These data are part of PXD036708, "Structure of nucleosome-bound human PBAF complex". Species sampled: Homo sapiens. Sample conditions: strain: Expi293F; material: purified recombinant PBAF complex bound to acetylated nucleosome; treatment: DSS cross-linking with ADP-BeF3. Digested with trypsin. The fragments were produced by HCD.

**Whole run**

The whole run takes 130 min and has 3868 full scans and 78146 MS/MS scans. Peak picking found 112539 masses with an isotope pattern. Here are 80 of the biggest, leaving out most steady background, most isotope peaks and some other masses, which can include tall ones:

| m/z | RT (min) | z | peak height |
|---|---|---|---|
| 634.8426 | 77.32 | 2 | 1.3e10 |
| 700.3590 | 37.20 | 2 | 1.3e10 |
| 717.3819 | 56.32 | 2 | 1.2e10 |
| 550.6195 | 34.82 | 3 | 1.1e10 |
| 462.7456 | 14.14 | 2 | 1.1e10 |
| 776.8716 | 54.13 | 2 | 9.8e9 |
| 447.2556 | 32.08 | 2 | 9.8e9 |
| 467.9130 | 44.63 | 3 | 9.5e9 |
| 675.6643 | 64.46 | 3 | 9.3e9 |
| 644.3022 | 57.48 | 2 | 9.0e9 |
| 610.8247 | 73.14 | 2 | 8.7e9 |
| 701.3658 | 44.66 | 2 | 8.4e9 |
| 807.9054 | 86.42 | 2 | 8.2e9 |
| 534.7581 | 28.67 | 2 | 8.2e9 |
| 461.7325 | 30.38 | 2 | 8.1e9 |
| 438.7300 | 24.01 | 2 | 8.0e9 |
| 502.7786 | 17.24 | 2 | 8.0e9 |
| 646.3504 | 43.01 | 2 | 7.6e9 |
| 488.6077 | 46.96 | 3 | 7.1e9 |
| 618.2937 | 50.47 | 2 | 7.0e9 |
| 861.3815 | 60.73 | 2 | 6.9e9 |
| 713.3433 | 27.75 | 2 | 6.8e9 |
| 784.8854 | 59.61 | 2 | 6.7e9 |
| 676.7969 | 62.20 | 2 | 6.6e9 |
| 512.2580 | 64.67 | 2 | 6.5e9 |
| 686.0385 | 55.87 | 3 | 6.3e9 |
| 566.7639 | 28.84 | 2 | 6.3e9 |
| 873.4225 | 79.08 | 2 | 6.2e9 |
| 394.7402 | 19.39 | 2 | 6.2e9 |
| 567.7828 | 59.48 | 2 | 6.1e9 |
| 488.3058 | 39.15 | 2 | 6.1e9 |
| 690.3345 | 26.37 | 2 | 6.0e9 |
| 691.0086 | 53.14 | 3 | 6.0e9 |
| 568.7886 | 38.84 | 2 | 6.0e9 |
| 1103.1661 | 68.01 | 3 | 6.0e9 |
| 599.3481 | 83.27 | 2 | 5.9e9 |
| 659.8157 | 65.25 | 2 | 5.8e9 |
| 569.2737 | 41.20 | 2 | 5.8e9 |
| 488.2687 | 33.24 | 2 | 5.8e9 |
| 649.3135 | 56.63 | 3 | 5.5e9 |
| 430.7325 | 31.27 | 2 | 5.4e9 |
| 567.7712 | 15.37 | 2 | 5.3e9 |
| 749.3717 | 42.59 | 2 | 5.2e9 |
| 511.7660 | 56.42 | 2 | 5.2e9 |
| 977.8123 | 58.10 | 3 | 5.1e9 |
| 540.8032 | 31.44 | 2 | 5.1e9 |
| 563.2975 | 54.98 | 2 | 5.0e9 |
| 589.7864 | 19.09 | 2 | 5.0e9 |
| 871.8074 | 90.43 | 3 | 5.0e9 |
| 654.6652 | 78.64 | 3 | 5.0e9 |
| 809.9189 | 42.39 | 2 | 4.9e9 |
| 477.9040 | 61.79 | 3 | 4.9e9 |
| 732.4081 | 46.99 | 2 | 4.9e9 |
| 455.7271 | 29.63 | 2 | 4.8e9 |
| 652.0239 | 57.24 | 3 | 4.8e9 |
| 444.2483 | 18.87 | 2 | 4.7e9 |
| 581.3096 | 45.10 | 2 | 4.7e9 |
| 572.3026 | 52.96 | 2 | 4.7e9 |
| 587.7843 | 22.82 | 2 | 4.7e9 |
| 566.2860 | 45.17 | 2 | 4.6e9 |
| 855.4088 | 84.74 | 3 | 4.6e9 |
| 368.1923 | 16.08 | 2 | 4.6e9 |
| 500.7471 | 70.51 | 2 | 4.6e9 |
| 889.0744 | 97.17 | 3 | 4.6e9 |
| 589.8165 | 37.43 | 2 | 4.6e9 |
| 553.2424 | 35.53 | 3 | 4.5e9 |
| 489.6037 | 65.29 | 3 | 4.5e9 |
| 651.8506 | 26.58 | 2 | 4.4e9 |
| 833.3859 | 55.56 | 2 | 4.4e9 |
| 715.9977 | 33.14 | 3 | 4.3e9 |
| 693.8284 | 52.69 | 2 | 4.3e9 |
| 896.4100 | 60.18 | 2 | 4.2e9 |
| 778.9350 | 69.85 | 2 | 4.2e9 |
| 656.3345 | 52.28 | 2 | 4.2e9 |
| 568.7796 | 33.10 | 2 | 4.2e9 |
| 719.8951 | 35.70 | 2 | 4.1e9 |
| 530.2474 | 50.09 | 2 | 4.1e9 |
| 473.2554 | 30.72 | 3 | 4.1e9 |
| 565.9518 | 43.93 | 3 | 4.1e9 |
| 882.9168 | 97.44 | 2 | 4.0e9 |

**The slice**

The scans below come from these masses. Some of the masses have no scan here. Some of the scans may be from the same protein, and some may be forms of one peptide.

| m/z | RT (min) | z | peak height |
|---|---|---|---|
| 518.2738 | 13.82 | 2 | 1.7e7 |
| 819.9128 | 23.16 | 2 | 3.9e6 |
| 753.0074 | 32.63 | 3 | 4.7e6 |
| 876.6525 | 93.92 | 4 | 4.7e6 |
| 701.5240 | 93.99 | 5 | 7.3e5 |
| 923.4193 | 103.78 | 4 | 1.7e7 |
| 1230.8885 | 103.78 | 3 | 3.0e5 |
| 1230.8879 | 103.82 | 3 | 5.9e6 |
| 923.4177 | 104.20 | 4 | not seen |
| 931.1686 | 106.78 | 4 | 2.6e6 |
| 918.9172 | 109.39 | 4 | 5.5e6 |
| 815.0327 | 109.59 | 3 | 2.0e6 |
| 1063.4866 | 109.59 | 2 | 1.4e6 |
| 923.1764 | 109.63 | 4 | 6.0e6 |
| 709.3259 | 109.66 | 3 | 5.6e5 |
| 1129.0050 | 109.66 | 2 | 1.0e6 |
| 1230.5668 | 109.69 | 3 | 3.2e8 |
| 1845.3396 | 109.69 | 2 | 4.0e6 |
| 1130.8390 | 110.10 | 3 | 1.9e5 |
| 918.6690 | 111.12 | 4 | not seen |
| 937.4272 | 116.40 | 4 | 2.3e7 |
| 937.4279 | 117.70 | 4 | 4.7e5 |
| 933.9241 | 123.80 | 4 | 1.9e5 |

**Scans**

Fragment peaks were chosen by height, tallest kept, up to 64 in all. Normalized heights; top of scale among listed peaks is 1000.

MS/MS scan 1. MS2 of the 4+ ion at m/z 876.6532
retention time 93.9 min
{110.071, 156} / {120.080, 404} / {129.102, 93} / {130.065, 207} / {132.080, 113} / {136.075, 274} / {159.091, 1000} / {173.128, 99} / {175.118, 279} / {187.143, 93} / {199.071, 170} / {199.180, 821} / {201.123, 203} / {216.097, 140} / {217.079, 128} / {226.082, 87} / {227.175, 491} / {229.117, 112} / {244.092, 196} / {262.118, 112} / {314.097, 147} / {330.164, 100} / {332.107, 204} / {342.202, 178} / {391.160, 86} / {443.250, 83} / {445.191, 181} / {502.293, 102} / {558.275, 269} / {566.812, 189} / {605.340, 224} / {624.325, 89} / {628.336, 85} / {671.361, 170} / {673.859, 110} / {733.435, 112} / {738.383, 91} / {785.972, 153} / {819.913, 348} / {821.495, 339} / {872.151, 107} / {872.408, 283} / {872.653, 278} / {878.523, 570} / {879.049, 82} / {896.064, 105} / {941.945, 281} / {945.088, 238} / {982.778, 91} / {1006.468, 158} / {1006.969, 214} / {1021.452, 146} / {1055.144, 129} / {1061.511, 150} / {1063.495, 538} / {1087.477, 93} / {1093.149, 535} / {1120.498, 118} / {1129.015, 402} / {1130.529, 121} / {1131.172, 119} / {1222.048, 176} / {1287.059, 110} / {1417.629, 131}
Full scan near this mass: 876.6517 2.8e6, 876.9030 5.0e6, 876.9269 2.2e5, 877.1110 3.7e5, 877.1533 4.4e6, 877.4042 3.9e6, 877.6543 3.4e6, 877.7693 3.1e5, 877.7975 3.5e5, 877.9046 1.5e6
ID: ILDTDIFNEWMNEEDYEVDENRKPVSFR
Conf.: 99%
Protein: SWI/SNF complex subunit SMARCC1 (SMARCC1, Q92922)
Matched peaks:
ion	m/z
imm(W)	159.091
a2	199.180
y17 2+	1063.495
y26 3+	1093.149
b2	227.175
imm(F)	120.080
y18 2+	1129.015
y13 2+	819.913
parent-NH3 4+	872.408
y15 2+	941.945
y1	175.118
parent-NH3 4+ iso1	872.653
imm(Y)	136.075
b5	558.275
y22 3+	945.088
y5	605.340
y16 2+ iso1	1006.969
internal DTD	332.107
internal LD-CO	201.123
internal NE	244.092
y9 2+	566.812
internal LDTD	445.191
b3	342.202
y19 2+	1222.048
b6	671.361
y16 2+	1006.468
b9	1061.511
internal DTD-H2O	314.097
internal NE-CO	216.097
y18-NH3 2+	1120.498
internal LD	229.117
internal FN	262.118
y6	733.435
y11 2+	673.859
parent-H2O 4+	872.151
y21 3+	896.064
y8 2+	502.293
internal LDT	330.164
y12 2+	738.383
y23 3+	982.778
y10 2+	624.325
internal NE-H2O	226.082
internal FNE	391.160
b4	443.250

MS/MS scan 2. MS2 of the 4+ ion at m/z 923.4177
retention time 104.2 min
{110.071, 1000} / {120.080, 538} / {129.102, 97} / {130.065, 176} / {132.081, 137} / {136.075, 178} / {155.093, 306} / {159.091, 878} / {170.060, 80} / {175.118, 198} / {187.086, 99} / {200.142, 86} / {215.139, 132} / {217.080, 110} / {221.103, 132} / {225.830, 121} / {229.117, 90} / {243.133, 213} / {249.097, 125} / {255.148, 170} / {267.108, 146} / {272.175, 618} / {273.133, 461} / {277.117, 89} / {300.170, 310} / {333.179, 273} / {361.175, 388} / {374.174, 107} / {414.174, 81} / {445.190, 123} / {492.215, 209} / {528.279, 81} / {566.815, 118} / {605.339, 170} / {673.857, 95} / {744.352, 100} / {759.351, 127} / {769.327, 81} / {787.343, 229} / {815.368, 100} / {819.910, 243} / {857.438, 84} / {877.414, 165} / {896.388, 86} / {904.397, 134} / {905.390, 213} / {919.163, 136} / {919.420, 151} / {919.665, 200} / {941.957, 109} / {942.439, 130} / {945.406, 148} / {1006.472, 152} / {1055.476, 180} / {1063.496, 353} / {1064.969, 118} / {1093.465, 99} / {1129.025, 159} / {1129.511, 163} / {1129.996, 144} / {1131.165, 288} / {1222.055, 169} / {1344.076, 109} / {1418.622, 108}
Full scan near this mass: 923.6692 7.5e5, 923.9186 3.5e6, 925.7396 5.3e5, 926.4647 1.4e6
Compared with scan 1, the neutral mass is about 187.06 Da heavier. Shared peaks include that scan's y9 2+, y11 2+, y13 2+, y15 2+, y16 2+, y17 2+, y18 2+ and y19 2+.
ID: WILDTDIFN[Deamidated]EWMNEEDYEVDENRKPVSFR
Conf.: 90%
Protein: SWI/SNF complex subunit SMARCC1 (SMARCC1, Q92922)
Matched peaks:
ion	m/z
imm(W)	159.091
a2	272.175
imm(F)	120.080
y17 2+	1063.496
b2	300.170
y27 3+	1131.165
y13 2+	819.910
parent-NH3 4+ iso2	919.665
y1	175.118
imm(Y)	136.075
y5	605.339
y19 2+	1222.055
y14 2+	877.414
y18 2+	1129.025
y16 2+	1006.472
parent-NH3 4+ iso1	919.420
y22 3+	945.406
parent-NH3 4+	919.163
internal LDTD	445.190
y9 2+	566.815
internal DT	217.080
y21 2+	1344.076
y15 2+	941.957
b6	744.352
y26 3+	1093.465
y11 2+	673.857
internal LD	229.117
y21 3+	896.388
b7	857.438
b4	528.279

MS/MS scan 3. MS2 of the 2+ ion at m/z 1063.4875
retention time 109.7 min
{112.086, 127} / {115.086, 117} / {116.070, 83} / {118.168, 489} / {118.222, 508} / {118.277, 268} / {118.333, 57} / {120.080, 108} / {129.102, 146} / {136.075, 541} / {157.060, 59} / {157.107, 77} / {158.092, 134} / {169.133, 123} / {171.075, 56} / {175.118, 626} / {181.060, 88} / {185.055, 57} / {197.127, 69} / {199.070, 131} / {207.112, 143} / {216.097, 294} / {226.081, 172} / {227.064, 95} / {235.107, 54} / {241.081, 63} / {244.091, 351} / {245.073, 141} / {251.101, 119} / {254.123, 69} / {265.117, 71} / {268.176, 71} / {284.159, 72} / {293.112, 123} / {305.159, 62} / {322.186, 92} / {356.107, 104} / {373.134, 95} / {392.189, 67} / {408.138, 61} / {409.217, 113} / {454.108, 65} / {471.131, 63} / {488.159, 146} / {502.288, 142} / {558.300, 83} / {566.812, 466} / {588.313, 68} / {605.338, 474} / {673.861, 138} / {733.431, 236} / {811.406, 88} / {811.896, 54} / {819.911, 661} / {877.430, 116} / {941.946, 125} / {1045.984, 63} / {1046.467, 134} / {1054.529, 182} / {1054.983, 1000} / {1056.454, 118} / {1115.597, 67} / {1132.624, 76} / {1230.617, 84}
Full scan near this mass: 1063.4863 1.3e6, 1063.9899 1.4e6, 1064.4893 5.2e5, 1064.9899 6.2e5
Compared with scan 1, this peptide measures about 1377.62 Da lighter. Recurring here: scan 1's y1, y5, y6, y8 2+, y9 2+, y11 2+, y13 2+ and y15 2+.
ID: NEEDYEVDENRKPVSFR
Conf.: 99%
Protein: SWI/SNF complex subunit SMARCC1 (SMARCC1, Q92922)
Matched peaks:
ion	m/z
parent-NH3 2+	1054.983
y13 2+	819.911
y1	175.118
imm(Y)	136.075
y5	605.338
y9 2+	566.812
b2	244.091
a2	216.097
y6	733.431
b2-H2O	226.081
b4	488.159
internal SF-CO	207.112
y8 2+	502.288
internal ED	245.073
y11 2+	673.861
y1-NH3	158.092
imm(R-NH3)	112.086
y15 2+	941.946
internal YE	293.112
internal PV-CO	169.133
y14 2+	877.430
y3	409.217
imm(F)	120.080
b3-NH3	356.107
b3	373.134
b2-NH3	227.064
y2	322.186
y10-NH3	1230.617
y9-NH3 2+	558.300
y1-H2O	157.107
y9	1132.624
internal PVS	284.159
internal YE-CO	265.117
internal PV	197.127
y5-NH3	588.313
y9-NH3	1115.597
y3-NH3	392.189
b4-NH3	471.131
y2-NH3	305.159
internal EDY	408.138
internal SF	235.107

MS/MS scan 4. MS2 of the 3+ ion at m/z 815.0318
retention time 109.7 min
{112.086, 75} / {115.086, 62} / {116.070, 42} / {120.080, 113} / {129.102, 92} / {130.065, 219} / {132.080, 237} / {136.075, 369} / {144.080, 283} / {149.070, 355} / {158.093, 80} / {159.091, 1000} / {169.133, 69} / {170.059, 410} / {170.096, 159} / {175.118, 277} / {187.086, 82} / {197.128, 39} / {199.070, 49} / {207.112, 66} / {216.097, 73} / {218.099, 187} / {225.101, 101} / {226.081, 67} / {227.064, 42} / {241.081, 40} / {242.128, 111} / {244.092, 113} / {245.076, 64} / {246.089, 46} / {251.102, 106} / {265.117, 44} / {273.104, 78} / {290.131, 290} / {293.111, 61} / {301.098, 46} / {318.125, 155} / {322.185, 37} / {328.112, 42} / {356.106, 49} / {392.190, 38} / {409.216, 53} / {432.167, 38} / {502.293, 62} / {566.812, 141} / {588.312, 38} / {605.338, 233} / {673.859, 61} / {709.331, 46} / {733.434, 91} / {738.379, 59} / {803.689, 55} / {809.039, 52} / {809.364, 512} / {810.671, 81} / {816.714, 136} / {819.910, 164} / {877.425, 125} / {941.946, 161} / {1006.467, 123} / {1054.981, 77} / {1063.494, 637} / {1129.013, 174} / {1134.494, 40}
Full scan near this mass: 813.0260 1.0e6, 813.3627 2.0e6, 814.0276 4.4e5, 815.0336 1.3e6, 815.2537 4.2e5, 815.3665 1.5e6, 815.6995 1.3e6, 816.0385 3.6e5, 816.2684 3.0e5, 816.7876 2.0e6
Against scan 3, the neutral mass is about 317.11 Da heavier. The two peak together, so the shorter may have broken off the longer in the ion source. The peaks in common include scan 3's y5, y6, y8 2+, y9 2+, y11 2+, y13 2+, y14 2+ and y15 2+.
ID: WMNEEDYEVDENRKPVSFR
Conf.: 99%
Protein: SWI/SNF complex subunit SMARCC1 (SMARCC1, Q92922)
Matched peaks:
ion	m/z
imm(W)	159.091
y17 2+	1063.494
parent-NH3 3+	809.364
imm(Y)	136.075
a2	290.131
y1	175.118
y5	605.338
y18 2+	1129.013
y13 2+	819.910
y15 2+	941.946
b2	318.125
y9 2+	566.812
y14 2+	877.425
y16 2+	1006.467
imm(F)	120.080
internal NE	244.092
y6	733.434
y1-NH3	158.093
y17-NH3 2+	1054.981
imm(R-NH3)	112.086
internal NE-CO	216.097
internal PV-CO	169.133
internal NE-H2O	226.081
internal ED	245.076
y8 2+	502.293
internal YE	293.111
y11 2+	673.859
y12 2+	738.379
y3	409.216
internal MN	246.089
y17 3+	709.331
internal YE-CO	265.117
internal ED-H2O	227.064
internal PV	197.128
b3	432.167
y5-NH3	588.312
y3-NH3	392.190
y2	322.185

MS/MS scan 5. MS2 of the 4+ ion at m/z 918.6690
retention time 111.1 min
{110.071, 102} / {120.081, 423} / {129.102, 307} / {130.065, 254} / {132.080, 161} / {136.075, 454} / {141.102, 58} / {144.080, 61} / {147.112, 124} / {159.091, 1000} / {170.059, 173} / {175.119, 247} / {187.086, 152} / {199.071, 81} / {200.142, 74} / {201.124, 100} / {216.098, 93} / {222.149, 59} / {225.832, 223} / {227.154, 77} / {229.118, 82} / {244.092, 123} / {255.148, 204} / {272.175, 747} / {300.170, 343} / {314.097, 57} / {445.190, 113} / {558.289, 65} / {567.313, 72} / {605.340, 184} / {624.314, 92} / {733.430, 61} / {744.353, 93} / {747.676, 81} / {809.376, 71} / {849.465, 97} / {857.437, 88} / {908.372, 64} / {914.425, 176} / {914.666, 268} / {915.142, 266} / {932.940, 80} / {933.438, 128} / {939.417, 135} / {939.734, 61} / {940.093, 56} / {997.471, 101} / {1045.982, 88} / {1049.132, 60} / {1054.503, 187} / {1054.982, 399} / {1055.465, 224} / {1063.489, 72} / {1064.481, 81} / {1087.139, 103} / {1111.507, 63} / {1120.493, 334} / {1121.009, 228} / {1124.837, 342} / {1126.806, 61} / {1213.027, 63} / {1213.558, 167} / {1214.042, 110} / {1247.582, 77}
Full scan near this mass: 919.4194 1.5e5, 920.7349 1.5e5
ID: WILDTDIFNEWMNEED[Dehydrated]YEVDENRKPVSFR
Conf.: 15%
Next best: WILDTDIFNEWMNEE[Dehydrated]DYEVDENRKPVSFR (prob. 5%); WILDTDIFNEWMNEEDYE[Dehydrated]VDENRKPVSFR (prob. 5%); WILDTDIFNEWMNEEDYEVD[Dehydrated]ENRKPVSFR (prob. 5%)
Protein: SWI/SNF complex subunit SMARCC1 (SMARCC1, Q92922), if the peptide is right
Matched peaks for the leading candidate:
ion	m/z
imm(W)	159.091
a2	272.175
imm(Y)	136.075
imm(F)	120.081
b2	300.170
y27 3+	1124.837
y1	175.119
b25 3+	1055.465
y5	605.340
parent-NH3 4+	914.425
y15 2+ iso1	933.438
internal NE	244.092
internal LDTD	445.190
y26 3+	1087.139
y16 2+	997.471
internal LD-CO	201.124
internal NE-CO	216.098
b6	744.353
b7	857.437
y17-NH3 2+	1045.982
internal LD	229.118
y15 2+	932.940
b10	1247.582
y18-NH3 2+	1111.507
y19 2+	1213.027
y6	733.430

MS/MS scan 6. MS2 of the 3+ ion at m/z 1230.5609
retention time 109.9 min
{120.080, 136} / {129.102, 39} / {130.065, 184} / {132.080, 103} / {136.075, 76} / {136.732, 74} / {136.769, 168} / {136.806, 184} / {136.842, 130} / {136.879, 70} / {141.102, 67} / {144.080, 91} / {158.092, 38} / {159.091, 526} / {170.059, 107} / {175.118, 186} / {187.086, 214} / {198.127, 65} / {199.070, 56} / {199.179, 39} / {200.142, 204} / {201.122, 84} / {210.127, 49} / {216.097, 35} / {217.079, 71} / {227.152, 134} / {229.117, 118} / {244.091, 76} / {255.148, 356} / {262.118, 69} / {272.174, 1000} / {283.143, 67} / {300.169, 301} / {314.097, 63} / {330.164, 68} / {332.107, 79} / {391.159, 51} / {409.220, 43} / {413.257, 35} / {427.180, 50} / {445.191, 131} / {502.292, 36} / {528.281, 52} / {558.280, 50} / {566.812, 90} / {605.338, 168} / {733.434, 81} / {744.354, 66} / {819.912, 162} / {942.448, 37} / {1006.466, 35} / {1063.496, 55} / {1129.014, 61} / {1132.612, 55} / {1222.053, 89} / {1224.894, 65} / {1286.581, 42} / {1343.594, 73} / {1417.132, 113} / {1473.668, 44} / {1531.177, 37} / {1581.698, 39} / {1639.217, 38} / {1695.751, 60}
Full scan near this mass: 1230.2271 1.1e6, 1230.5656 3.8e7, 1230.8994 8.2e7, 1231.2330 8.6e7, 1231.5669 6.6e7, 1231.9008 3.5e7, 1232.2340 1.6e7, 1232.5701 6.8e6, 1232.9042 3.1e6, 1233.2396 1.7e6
Compared with scan 2, the neutral mass is about 0.98 Da lighter. Recurring here: scan 2's y1, y5, y9 2+, y13 2+, y16 2+, y17 2+, y18 2+ and y19 2+. Shifted by that mass, divided by the ion's charge: that scan's y21 2+ to 1343.594.
ID: WILDTDIFNEWMNEEDYEVDENRKPVSFR
Conf.: 99%
Protein: SWI/SNF complex subunit SMARCC1 (SMARCC1, Q92922)
Matched peaks:
ion	m/z
a2	272.174
imm(W)	159.091
b2	300.169
y1	175.118
y5	605.338
y13 2+	819.912
imm(F)	120.080
internal LDTD	445.191
internal LD	229.117
y22 2+	1417.132
y9 2+	566.812
y19 2+	1222.053
internal LD-CO	201.122
y6	733.434
internal DTD	332.107
internal NE	244.091
imm(Y)	136.075
y21 2+	1343.594
internal FN	262.118
internal LDT	330.164
b6	744.354
parent-NH3 3+	1224.894
internal DTD-H2O	314.097
y18 2+	1129.014
y27 2+	1695.751
y17 2+	1063.496
y9	1132.612
b4	528.281
internal FNE	391.159
y23 2+	1473.668
y3	409.220
y20 2+	1286.581
y25 2+	1581.698
y1-NH3	158.092
y26 2+	1639.217
y24 2+	1531.177
y8 2+	502.292
y16 2+	1006.466
b3	413.257
internal NE-CO	216.097

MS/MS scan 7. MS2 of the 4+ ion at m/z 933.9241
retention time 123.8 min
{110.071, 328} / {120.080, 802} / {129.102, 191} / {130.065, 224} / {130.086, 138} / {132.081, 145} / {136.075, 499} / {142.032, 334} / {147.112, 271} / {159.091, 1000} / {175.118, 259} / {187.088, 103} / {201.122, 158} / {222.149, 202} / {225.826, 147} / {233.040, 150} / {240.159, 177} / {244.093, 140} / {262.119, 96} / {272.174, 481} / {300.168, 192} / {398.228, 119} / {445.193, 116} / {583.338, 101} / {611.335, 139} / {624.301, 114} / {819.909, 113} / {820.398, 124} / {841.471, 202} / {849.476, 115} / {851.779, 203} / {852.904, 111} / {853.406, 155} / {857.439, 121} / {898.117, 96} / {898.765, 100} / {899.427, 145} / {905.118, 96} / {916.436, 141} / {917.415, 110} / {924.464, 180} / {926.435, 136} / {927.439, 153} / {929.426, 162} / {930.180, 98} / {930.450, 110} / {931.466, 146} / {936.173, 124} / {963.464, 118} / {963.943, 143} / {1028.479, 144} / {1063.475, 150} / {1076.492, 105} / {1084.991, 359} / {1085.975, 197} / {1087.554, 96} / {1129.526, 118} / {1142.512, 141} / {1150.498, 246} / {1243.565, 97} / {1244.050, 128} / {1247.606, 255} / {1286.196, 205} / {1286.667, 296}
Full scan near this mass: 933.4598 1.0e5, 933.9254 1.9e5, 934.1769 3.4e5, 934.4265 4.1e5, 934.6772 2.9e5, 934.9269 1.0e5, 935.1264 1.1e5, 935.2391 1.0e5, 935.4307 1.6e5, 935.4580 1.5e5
ID: not identified

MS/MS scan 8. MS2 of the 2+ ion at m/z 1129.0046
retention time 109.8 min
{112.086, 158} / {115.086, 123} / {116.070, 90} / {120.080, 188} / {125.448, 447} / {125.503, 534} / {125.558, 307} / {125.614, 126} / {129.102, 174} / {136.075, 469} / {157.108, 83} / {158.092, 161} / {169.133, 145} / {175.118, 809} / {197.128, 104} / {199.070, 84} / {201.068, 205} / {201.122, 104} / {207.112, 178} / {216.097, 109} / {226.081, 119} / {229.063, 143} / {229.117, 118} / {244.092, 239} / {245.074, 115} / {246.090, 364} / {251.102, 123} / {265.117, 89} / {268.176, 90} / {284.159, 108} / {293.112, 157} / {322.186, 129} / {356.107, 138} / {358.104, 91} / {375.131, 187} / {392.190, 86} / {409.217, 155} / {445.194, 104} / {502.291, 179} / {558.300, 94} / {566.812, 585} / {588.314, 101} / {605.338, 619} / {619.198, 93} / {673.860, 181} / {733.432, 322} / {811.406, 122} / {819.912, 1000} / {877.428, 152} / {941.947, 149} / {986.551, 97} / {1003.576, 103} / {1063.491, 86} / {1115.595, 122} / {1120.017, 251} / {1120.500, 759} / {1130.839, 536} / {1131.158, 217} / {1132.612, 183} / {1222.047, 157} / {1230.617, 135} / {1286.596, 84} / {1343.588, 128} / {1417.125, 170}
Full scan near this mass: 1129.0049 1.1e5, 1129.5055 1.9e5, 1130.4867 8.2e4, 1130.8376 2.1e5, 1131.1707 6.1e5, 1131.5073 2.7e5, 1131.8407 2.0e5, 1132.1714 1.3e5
Compared with scan 3, this peptide measures about 131.03 Da heavier. Recurring here: that scan's y5, y6, y9, y9 2+, y11 2+, y13 2+, y14 2+ and y15 2+. Shifted by that mass: that scan's b2 to 375.131 (b3 here), b4 to 619.198 (b5 here).
ID: MNEEDYEVDENRKPVSFR
Conf.: 99%
Protein: SWI/SNF complex subunit SMARCC1 (SMARCC1, Q92922)
Matched peaks:
ion	m/z
y13 2+	819.912
y1	175.118
parent-NH3 2+	1120.500
y5	605.338
y9 2+	566.812
imm(Y)	136.075
b2	246.090
y6	733.432
internal NE	244.092
imm(F)	120.080
b3	375.131
y9	1132.612
y11 2+	673.860
y1-NH3	158.092
imm(R-NH3)	112.086
internal YE	293.112
y3	409.217
y14 2+	877.428
y15 2+	941.947
internal PV-CO	169.133
b2-NH3	229.063
y10-NH3	1230.617
y2	322.186
y9-NH3	1115.595
y13-NH3 2+	811.406
internal NE-H2O	226.081
internal EV	229.117
internal ED	245.074
internal NE-CO	216.097
internal PVS	284.159
internal EV-CO	201.122
internal PV	197.128
y8	1003.576
y5-NH3	588.314
y8-NH3	986.551
y9-NH3 2+	558.300
b5	619.198
b3-NH3	358.104
internal YE-CO	265.117
y3-NH3	392.190
y17 2+	1063.491
y1-H2O	157.108

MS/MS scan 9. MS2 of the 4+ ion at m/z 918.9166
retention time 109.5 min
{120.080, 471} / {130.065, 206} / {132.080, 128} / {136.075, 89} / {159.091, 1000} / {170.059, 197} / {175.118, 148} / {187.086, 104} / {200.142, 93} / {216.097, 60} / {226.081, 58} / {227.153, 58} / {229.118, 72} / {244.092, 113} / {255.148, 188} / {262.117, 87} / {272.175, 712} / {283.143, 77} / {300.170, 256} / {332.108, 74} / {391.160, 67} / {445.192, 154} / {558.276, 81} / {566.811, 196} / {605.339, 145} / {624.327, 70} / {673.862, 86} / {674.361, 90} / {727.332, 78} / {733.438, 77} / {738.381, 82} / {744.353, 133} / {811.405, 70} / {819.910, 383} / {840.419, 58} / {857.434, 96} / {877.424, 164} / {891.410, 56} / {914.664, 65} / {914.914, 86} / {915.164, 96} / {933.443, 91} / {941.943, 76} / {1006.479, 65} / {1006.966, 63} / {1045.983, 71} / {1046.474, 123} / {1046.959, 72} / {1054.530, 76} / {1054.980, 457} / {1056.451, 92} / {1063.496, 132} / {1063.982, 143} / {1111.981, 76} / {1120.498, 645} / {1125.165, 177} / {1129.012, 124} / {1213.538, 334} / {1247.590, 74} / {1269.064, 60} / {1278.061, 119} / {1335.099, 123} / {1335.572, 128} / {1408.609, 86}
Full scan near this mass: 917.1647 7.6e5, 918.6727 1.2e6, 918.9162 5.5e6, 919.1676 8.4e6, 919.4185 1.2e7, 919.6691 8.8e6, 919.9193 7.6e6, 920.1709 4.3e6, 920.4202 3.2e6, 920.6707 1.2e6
ID: no peptide assigned

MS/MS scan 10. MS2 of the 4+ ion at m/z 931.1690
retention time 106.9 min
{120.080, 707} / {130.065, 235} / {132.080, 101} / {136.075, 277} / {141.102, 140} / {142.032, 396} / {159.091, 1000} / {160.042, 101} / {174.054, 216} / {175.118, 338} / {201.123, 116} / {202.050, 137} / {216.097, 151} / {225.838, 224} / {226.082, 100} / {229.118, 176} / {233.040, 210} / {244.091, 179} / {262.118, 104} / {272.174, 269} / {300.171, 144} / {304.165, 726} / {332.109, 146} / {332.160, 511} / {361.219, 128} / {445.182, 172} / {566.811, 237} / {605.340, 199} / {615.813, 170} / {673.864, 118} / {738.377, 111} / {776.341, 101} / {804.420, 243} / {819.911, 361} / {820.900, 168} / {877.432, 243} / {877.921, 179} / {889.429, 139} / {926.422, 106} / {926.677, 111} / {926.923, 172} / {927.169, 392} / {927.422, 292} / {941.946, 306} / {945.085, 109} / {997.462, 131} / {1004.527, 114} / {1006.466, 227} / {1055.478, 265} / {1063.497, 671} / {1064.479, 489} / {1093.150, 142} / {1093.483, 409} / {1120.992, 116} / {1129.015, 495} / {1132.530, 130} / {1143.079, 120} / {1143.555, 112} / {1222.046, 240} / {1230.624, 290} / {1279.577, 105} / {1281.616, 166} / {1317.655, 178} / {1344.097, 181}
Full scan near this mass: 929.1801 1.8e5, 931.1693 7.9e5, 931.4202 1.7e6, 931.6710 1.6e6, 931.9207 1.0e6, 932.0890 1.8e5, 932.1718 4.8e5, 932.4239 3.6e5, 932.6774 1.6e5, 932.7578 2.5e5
Compared with scan 6, this peptide measures about 31.99 Da heavier. Shared peaks include that scan's y1, y5, y9 2+, y13 2+, y16 2+, y17 2+, y18 2+ and y19 2+. Moved by the same mass: scan 6's b2 to 332.160, b6 to 776.341.
ID: W[Dioxidation]ILDTDIFNEWMNEEDYEVDENRKPVSFR
Conf.: 90%
Protein: SWI/SNF complex subunit SMARCC1 (SMARCC1, Q92922)
Matched peaks:
ion	m/z
imm(W)	159.091
a2	304.165
imm(F)	120.080
y17 2+	1063.497
b2	332.160
y18 2+	1129.015
y26 3+ iso1	1093.483
parent-NH3 4+ iso1	927.169
y13 2+	819.911
y1	175.118
y15 2+	941.946
parent-NH3 4+ iso2	927.422
y10-NH3	1230.624
imm(Y)	136.075
y14 2+	877.432
y19 2+	1222.046
y9 2+	566.811
y16 2+	1006.466
y5	605.340
internal NE	244.091
internal LD	229.118
parent-NH3 4+	926.923
y10-NH3 2+	615.813
internal NE-CO	216.097
internal DTD	332.109
y26 3+	1093.150
b7	889.429
y16-H2O 2+	997.462
b9-H2O	1132.530
y11 2+	673.864
internal LD-CO	201.123
y12 2+	738.377
parent-H2O 4+	926.677
y22 3+	945.085
b10	1279.577
internal FN	262.118
b6	776.341
internal NE-H2O	226.082

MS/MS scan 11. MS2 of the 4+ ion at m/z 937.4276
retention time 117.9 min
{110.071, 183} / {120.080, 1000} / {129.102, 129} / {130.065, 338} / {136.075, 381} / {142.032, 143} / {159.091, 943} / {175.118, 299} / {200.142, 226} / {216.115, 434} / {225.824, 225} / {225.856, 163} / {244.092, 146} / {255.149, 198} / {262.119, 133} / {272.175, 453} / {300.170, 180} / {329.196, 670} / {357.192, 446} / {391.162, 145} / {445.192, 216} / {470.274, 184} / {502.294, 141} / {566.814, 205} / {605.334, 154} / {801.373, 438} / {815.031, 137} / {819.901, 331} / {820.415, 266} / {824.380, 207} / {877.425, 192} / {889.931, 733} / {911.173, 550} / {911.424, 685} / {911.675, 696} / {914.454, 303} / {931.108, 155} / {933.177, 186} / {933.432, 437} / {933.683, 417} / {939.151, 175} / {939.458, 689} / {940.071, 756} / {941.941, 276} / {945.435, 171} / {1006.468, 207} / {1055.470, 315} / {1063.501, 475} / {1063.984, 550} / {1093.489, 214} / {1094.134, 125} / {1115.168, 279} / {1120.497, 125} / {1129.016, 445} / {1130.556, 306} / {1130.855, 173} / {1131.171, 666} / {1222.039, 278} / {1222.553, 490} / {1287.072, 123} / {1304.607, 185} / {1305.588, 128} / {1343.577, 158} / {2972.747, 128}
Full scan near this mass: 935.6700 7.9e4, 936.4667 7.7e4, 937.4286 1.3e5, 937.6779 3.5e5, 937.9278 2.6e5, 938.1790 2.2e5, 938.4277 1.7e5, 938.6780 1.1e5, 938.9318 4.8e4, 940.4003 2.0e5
Against scan 6, this peptide measures about 57.02 Da heavier. The peaks in common include that scan's y8 2+, y9 2+, y13 2+, y16 2+, y17 2+, y18 2+, y19 2+ and y21 2+. Shifted by that mass: that scan's b2 to 357.192, b3 to 470.274, b6 to 801.373.
ID: [Carbamidomethyl]-WILDTDIFNEWMNEEDYEVDENRKPVSFR
Conf.: 70%
Protein: SWI/SNF complex subunit SMARCC1 (SMARCC1, Q92922), if the peptide is right
Matched peaks:
ion	m/z
imm(F)	120.080
imm(W)	159.091
a2	329.196
y17 2+	1063.501
b2	357.192
y18 2+	1129.016
b6	801.373
y15-NH3 2+	933.432
a1	216.115
imm(Y)	136.075
y13 2+	819.901
b7	914.454
y1	175.118
y19 2+	1222.039
y15 2+	941.941
internal LDTD	445.192
y16 2+	1006.468
y9 2+	566.814
y14 2+	877.425
parent-NH3 4+	933.177
b10	1304.607
b3	470.274
y27 3+	1130.855
y21 2+	1343.577
y5	605.334
internal NE	244.092
y8 2+	502.294
y19 3+	815.031
internal FN	262.119
y18-NH3 2+	1120.497

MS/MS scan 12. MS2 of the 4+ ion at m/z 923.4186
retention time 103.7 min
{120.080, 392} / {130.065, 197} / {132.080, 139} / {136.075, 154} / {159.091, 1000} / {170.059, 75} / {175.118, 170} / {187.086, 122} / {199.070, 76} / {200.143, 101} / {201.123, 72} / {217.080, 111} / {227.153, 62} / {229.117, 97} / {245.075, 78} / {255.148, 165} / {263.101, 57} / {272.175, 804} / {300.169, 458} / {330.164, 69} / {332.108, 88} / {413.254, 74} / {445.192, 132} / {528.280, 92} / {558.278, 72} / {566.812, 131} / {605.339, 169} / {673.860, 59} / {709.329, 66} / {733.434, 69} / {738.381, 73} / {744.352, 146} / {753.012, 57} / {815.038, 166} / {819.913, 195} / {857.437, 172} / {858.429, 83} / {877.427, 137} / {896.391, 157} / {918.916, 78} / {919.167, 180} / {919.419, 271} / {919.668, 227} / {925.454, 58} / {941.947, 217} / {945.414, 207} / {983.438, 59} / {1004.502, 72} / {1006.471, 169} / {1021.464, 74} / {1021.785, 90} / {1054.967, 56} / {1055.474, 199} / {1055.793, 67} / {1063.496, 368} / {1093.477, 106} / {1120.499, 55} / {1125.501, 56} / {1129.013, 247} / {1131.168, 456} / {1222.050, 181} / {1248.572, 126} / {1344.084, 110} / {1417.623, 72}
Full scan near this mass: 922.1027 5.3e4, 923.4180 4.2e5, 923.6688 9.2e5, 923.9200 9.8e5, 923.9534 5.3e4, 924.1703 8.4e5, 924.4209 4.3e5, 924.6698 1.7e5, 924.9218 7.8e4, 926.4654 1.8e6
Same precursor as scan 2. The peaks in common include scan 2's y17 2+, y18 2+, y19 2+, y21 2+, y21 3+, y22 3+, y26 3+ and y27 3+.
ID: WILDTDIFN[Deamidated]EWMNEEDYEVDENRKPVSFR
Conf.: 95%
Protein: SWI/SNF complex subunit SMARCC1 (SMARCC1, Q92922)
Matched peaks:
ion	m/z
imm(W)	159.091
a2	272.175
b2	300.169
y27 3+	1131.168
imm(F)	120.080
y17 2+	1063.496
parent-NH3 4+ iso1	919.419
y18 2+	1129.013
parent-NH3 4+ iso2	919.668
y15 2+	941.947
y22 3+	945.414
y13 2+	819.913
y19 2+	1222.050
parent-NH3 4+	919.167
b7	857.437
y1	175.118
y5	605.339
y16 2+	1006.471
y19 3+	815.038
y21 3+	896.391
imm(Y)	136.075
b6	744.352
y14 2+	877.427
internal LDTD	445.192
y9 2+	566.812
b10	1248.572
internal DT	217.080
y21 2+	1344.084
y26 3+	1093.477
internal LD	229.117
b4	528.280
internal DTD	332.108
internal N[Deamidated]E	245.075
parent-H2O 4+	918.916
internal DT-H2O	199.070
b3	413.254
y12 2+	738.381
b8	1004.502
y22 2+	1417.623
internal LD-CO	201.123
y6	733.434
internal LDT	330.164
y17 3+	709.329
y11 2+	673.860
y18 3+	753.012
internal FN[Deamidated]	263.101
y17-NH3 2+	1054.967
y18-NH3 2+	1120.499

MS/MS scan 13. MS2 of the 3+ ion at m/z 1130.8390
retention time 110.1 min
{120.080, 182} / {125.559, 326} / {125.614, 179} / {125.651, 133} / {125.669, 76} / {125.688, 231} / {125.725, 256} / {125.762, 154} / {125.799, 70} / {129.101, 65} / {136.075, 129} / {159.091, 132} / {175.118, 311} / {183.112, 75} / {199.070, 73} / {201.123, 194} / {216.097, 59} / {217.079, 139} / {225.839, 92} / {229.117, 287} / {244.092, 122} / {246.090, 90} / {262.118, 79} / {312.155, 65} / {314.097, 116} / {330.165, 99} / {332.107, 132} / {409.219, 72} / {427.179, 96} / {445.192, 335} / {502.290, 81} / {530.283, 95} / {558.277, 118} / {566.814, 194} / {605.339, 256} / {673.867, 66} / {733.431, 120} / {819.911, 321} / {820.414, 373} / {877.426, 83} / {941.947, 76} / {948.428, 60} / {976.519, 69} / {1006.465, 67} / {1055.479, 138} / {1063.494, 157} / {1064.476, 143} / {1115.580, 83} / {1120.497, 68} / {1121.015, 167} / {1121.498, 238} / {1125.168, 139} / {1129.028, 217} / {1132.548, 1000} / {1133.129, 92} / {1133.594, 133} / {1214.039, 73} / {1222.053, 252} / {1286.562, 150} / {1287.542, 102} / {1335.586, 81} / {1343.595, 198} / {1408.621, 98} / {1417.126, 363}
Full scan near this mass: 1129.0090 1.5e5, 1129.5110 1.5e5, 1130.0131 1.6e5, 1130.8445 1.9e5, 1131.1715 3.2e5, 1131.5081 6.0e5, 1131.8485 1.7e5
Against scan 1, this peptide measures about 113.09 Da lighter. Shared peaks include scan 1's y8 2+, y9 2+, y11 2+, y13 2+, y15 2+, y16 2+, y17 2+ and y19 2+. Shifted by that mass: that scan's b3 to 229.117 (b2 here), b4 to 330.165 (b3 here), b5 to 445.192 (b4 here), b6 to 558.277 (b5 here), b9 to 948.428 (b8 here).
ID: LDTDIFNEWMNEEDYEVDENRKPVSFR
Conf.: 99%
Protein: SWI/SNF complex subunit SMARCC1 (SMARCC1, Q92922)
Matched peaks:
ion	m/z
y13 2+ iso1	820.414
y22 2+	1417.126
b4	445.192
y13 2+	819.911
y1	175.118
b2	229.117
y5	605.339
y19 2+	1222.053
y21 2+	1343.595
a2	201.123
y9 2+	566.814
imm(F)	120.080
y17 2+	1063.494
y20 2+	1286.562
parent-NH3 3+	1125.168
internal DT	217.079
internal DTD	332.107
imm(W)	159.091
imm(Y)	136.075
internal NE	244.092
y6	733.431
b5	558.277
internal DTD-H2O	314.097
b3	330.165
y22-NH3 2+	1408.621
b4-H2O	427.179
a5	530.283
internal MN	246.090
y9-NH3	1115.580
y14 2+	877.426
y8 2+	502.290
internal FN	262.118
y15 2+	941.947
internal DT-H2O	199.070
y3	409.219
y18-NH3 2+	1120.497
y16 2+	1006.465
y11 2+	673.867
b3-H2O	312.155
b8	948.428
internal NE-CO	216.097

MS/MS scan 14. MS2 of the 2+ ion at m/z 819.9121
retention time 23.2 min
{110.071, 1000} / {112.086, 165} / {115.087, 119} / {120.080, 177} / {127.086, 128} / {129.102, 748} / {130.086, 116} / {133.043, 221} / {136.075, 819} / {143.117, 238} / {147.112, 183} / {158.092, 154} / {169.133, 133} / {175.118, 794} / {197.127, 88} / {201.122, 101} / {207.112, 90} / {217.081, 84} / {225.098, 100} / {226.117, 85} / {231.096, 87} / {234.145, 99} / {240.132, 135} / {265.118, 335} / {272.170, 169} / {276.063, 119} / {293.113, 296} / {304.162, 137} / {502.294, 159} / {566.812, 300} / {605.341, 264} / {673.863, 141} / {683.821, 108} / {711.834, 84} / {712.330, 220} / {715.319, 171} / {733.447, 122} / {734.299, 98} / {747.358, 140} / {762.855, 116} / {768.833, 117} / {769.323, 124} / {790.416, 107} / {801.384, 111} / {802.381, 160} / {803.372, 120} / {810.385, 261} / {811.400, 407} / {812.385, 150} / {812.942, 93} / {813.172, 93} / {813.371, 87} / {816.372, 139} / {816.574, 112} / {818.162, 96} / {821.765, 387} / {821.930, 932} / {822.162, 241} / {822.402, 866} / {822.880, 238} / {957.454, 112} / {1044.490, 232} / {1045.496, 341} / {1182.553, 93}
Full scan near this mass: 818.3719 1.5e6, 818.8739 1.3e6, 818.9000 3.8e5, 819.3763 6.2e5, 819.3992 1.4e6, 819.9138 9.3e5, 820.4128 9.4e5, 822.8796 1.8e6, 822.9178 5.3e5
Compared with scan 3, this peptide measures about 487.15 Da lighter. The peaks in common include that scan's y1, y5, y6, y8 2+, y9 2+ and y11 2+.
ID: YEVDENRKPVSFR
Conf.: 99%
Protein: SWI/SNF complex subunit SMARCC1 (SMARCC1, Q92922)
Matched peaks:
ion	m/z
imm(Y)	136.075
y1	175.118
parent-NH3 2+	811.400
a2	265.118
y9 2+	566.812
b2	293.113
y5	605.341
imm(F)	120.080
imm(R-NH3)	112.086
y8 2+	502.294
y1-NH3	158.092
y11 2+	673.863
y6	733.447

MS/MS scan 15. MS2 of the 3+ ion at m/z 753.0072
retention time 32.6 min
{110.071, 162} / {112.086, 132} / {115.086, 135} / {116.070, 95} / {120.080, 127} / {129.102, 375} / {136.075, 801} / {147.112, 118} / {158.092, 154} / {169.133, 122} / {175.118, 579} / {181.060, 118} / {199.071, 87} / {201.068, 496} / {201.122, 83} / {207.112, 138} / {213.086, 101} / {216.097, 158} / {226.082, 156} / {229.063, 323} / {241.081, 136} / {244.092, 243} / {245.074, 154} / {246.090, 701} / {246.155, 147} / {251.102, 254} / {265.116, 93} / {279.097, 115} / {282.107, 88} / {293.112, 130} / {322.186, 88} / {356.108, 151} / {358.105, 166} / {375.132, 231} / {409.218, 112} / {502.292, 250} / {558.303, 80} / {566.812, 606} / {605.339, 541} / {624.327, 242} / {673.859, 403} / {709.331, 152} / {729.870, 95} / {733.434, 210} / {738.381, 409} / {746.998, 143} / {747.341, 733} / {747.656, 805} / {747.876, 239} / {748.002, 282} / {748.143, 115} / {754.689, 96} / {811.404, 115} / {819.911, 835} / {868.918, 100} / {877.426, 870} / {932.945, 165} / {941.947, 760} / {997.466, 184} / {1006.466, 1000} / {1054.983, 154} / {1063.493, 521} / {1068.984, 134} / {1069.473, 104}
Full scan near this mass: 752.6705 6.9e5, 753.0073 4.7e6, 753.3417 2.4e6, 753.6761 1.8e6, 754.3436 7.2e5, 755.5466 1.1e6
Same neutral mass as scan 8, in a different charge state, but 77 min earlier. Recurring here: scan 8's y5, y6, y9 2+, y11 2+, y13 2+, y14 2+, y15 2+ and y17 2+.
ID: MNEEDYEVDENRKPVSFR
Conf.: 99%
Protein: SWI/SNF complex subunit SMARCC1 (SMARCC1, Q92922)
Matched peaks:
ion	m/z
y16 2+	1006.466
y14 2+	877.426
y13 2+	819.911
imm(Y)	136.075
y15 2+	941.947
b2	246.090
y9 2+	566.812
y1	175.118
y5	605.339
y17 2+	1063.493
y12 2+	738.381
y11 2+	673.859
b2-NH3	229.063
internal DY-CO	251.102
y8 2+	502.292
internal NE	244.092
y10 2+	624.327
b3	375.132
y6	733.434
y16-H2O 2+	997.466
b3-NH3	358.105
y15-H2O 2+	932.945
internal NE-CO	216.097
internal NE-H2O	226.082
y1-NH3	158.092
internal ED	245.074
y17-NH3 2+	1054.983
y17 3+	709.331
parent-H2O 3+	746.998
imm(R-NH3)	112.086
internal YE	293.112
imm(F)	120.080
internal DY	279.097
y13-NH3 2+	811.404
y3	409.218
y14-NH3 2+	868.918
y12-NH3 2+	729.870
internal YE-CO	265.116
y2	322.186
y9-NH3 2+	558.303

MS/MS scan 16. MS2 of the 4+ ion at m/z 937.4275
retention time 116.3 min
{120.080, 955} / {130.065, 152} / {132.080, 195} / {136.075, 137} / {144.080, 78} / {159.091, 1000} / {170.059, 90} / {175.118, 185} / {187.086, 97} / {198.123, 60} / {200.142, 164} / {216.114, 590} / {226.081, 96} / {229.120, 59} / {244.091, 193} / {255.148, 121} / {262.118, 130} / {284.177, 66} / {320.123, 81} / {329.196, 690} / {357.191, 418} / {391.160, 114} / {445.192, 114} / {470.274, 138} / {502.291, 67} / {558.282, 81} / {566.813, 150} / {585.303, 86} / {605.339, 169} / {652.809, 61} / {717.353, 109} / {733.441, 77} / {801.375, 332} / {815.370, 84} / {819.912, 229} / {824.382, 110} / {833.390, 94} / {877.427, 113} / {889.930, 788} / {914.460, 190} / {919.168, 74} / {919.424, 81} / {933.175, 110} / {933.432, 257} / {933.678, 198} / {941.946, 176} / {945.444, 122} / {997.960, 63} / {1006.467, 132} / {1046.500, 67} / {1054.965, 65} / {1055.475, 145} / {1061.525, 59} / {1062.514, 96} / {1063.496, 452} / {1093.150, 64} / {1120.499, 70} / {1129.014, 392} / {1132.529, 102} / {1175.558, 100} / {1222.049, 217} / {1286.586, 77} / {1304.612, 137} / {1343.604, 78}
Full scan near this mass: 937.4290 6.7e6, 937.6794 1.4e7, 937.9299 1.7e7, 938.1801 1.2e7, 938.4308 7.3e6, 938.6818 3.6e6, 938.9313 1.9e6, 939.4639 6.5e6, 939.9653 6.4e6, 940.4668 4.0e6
Compared with scan 6, this peptide measures about 57.02 Da heavier. Recurring here: that scan's y8 2+, y9 2+, y13 2+, y16 2+, y17 2+, y18 2+, y19 2+ and y21 2+. Shifted by that mass: that scan's b2 to 357.191, b3 to 470.274, b4 to 585.303, b6 to 801.375.
ID: [Carbamidomethyl]-WILDTDIFNEWMNEEDYEVDENRKPVSFR
Conf.: 70%
Protein: SWI/SNF complex subunit SMARCC1 (SMARCC1, Q92922), if the peptide is right
Matched peaks:
ion	m/z
imm(W)	159.091
imm(F)	120.080
a2	329.196
a1	216.114
y17 2+	1063.496
b2	357.191
y18 2+	1129.014
b6	801.375
y15-NH3 2+	933.432
y13 2+	819.912
y19 2+	1222.049
internal NE	244.091
b7	914.460
y1	175.118
y15 2+	941.946
y5	605.339
y9 2+	566.813
b3	470.274
imm(Y)	136.075
b10	1304.612
y16 2+	1006.467
internal FN	262.118
internal FNE	391.160
internal LDTD	445.192
y14 2+	877.427
parent-NH3 4+	933.175
internal NE-H2O	226.081
b4	585.303
y21 2+	1343.604
y18-NH3 2+	1120.499
y8 2+	502.291
y26 3+	1093.150
y16-NH3 2+	997.960
b8	1061.525

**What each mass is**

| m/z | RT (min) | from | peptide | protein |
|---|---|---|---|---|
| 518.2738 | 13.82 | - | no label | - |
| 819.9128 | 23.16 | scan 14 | YEVDENRKPVSFR | SMARCC1 |
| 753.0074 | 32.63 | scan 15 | MNEEDYEVDENRKPVSFR | SMARCC1 |
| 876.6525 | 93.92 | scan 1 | ILDTDIFNEWMNEEDYEVDENRKPVSFR | SMARCC1 |
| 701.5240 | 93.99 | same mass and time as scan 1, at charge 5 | ILDTDIFNEWMNEEDYEVDENRKPVSFR | SMARCC1 |
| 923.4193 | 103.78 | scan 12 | WILDTDIFN[Deamidated]EWMNEEDYEVDENRKPVSFR | SMARCC1 |
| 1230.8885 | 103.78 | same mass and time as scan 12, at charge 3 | WILDTDIFN[Deamidated]EWMNEEDYEVDENRKPVSFR | SMARCC1 |
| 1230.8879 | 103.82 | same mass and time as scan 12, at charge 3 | WILDTDIFN[Deamidated]EWMNEEDYEVDENRKPVSFR | SMARCC1 |
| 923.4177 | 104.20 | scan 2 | WILDTDIFN[Deamidated]EWMNEEDYEVDENRKPVSFR | SMARCC1 |
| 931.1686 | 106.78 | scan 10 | W[Dioxidation]ILDTDIFNEWMNEEDYEVDENRKPVSFR | SMARCC1 |
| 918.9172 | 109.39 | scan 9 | no label | - |
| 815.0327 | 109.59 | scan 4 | WMNEEDYEVDENRKPVSFR | SMARCC1 |
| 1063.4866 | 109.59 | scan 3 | NEEDYEVDENRKPVSFR | SMARCC1 |
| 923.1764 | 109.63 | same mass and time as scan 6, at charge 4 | WILDTDIFNEWMNEEDYEVDENRKPVSFR | SMARCC1 |
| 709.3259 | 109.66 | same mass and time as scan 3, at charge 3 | NEEDYEVDENRKPVSFR | SMARCC1 |
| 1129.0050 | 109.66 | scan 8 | MNEEDYEVDENRKPVSFR | SMARCC1 |
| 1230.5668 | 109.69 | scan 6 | WILDTDIFNEWMNEEDYEVDENRKPVSFR | SMARCC1 |
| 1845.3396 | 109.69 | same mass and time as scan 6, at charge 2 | WILDTDIFNEWMNEEDYEVDENRKPVSFR | SMARCC1 |
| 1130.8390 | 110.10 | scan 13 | LDTDIFNEWMNEEDYEVDENRKPVSFR | SMARCC1 |
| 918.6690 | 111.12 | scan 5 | WILDTDIFNEWMNEED[Dehydrated]YEVDENRKPVSFR (only a guess) | SMARCC1, if the peptide is right |
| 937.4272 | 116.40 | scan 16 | [Carbamidomethyl]-WILDTDIFNEWMNEEDYEVDENRKPVSFR (uncertain) | SMARCC1, if the peptide is right |
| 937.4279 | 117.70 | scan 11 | [Carbamidomethyl]-WILDTDIFNEWMNEEDYEVDENRKPVSFR (uncertain) | SMARCC1, if the peptide is right |
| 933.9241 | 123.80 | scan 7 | no label | - |

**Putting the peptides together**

- Scans 1, 2, 3, 4, 6, 8, 10, 12, 13, 14 and 15: 7 peptides of SWI/SNF complex subunit SMARCC1 (SMARCC1, Q92922). These scans cover residues 269-297 of its 1105 residues. Scans 5, 11 and 16 may belong here too.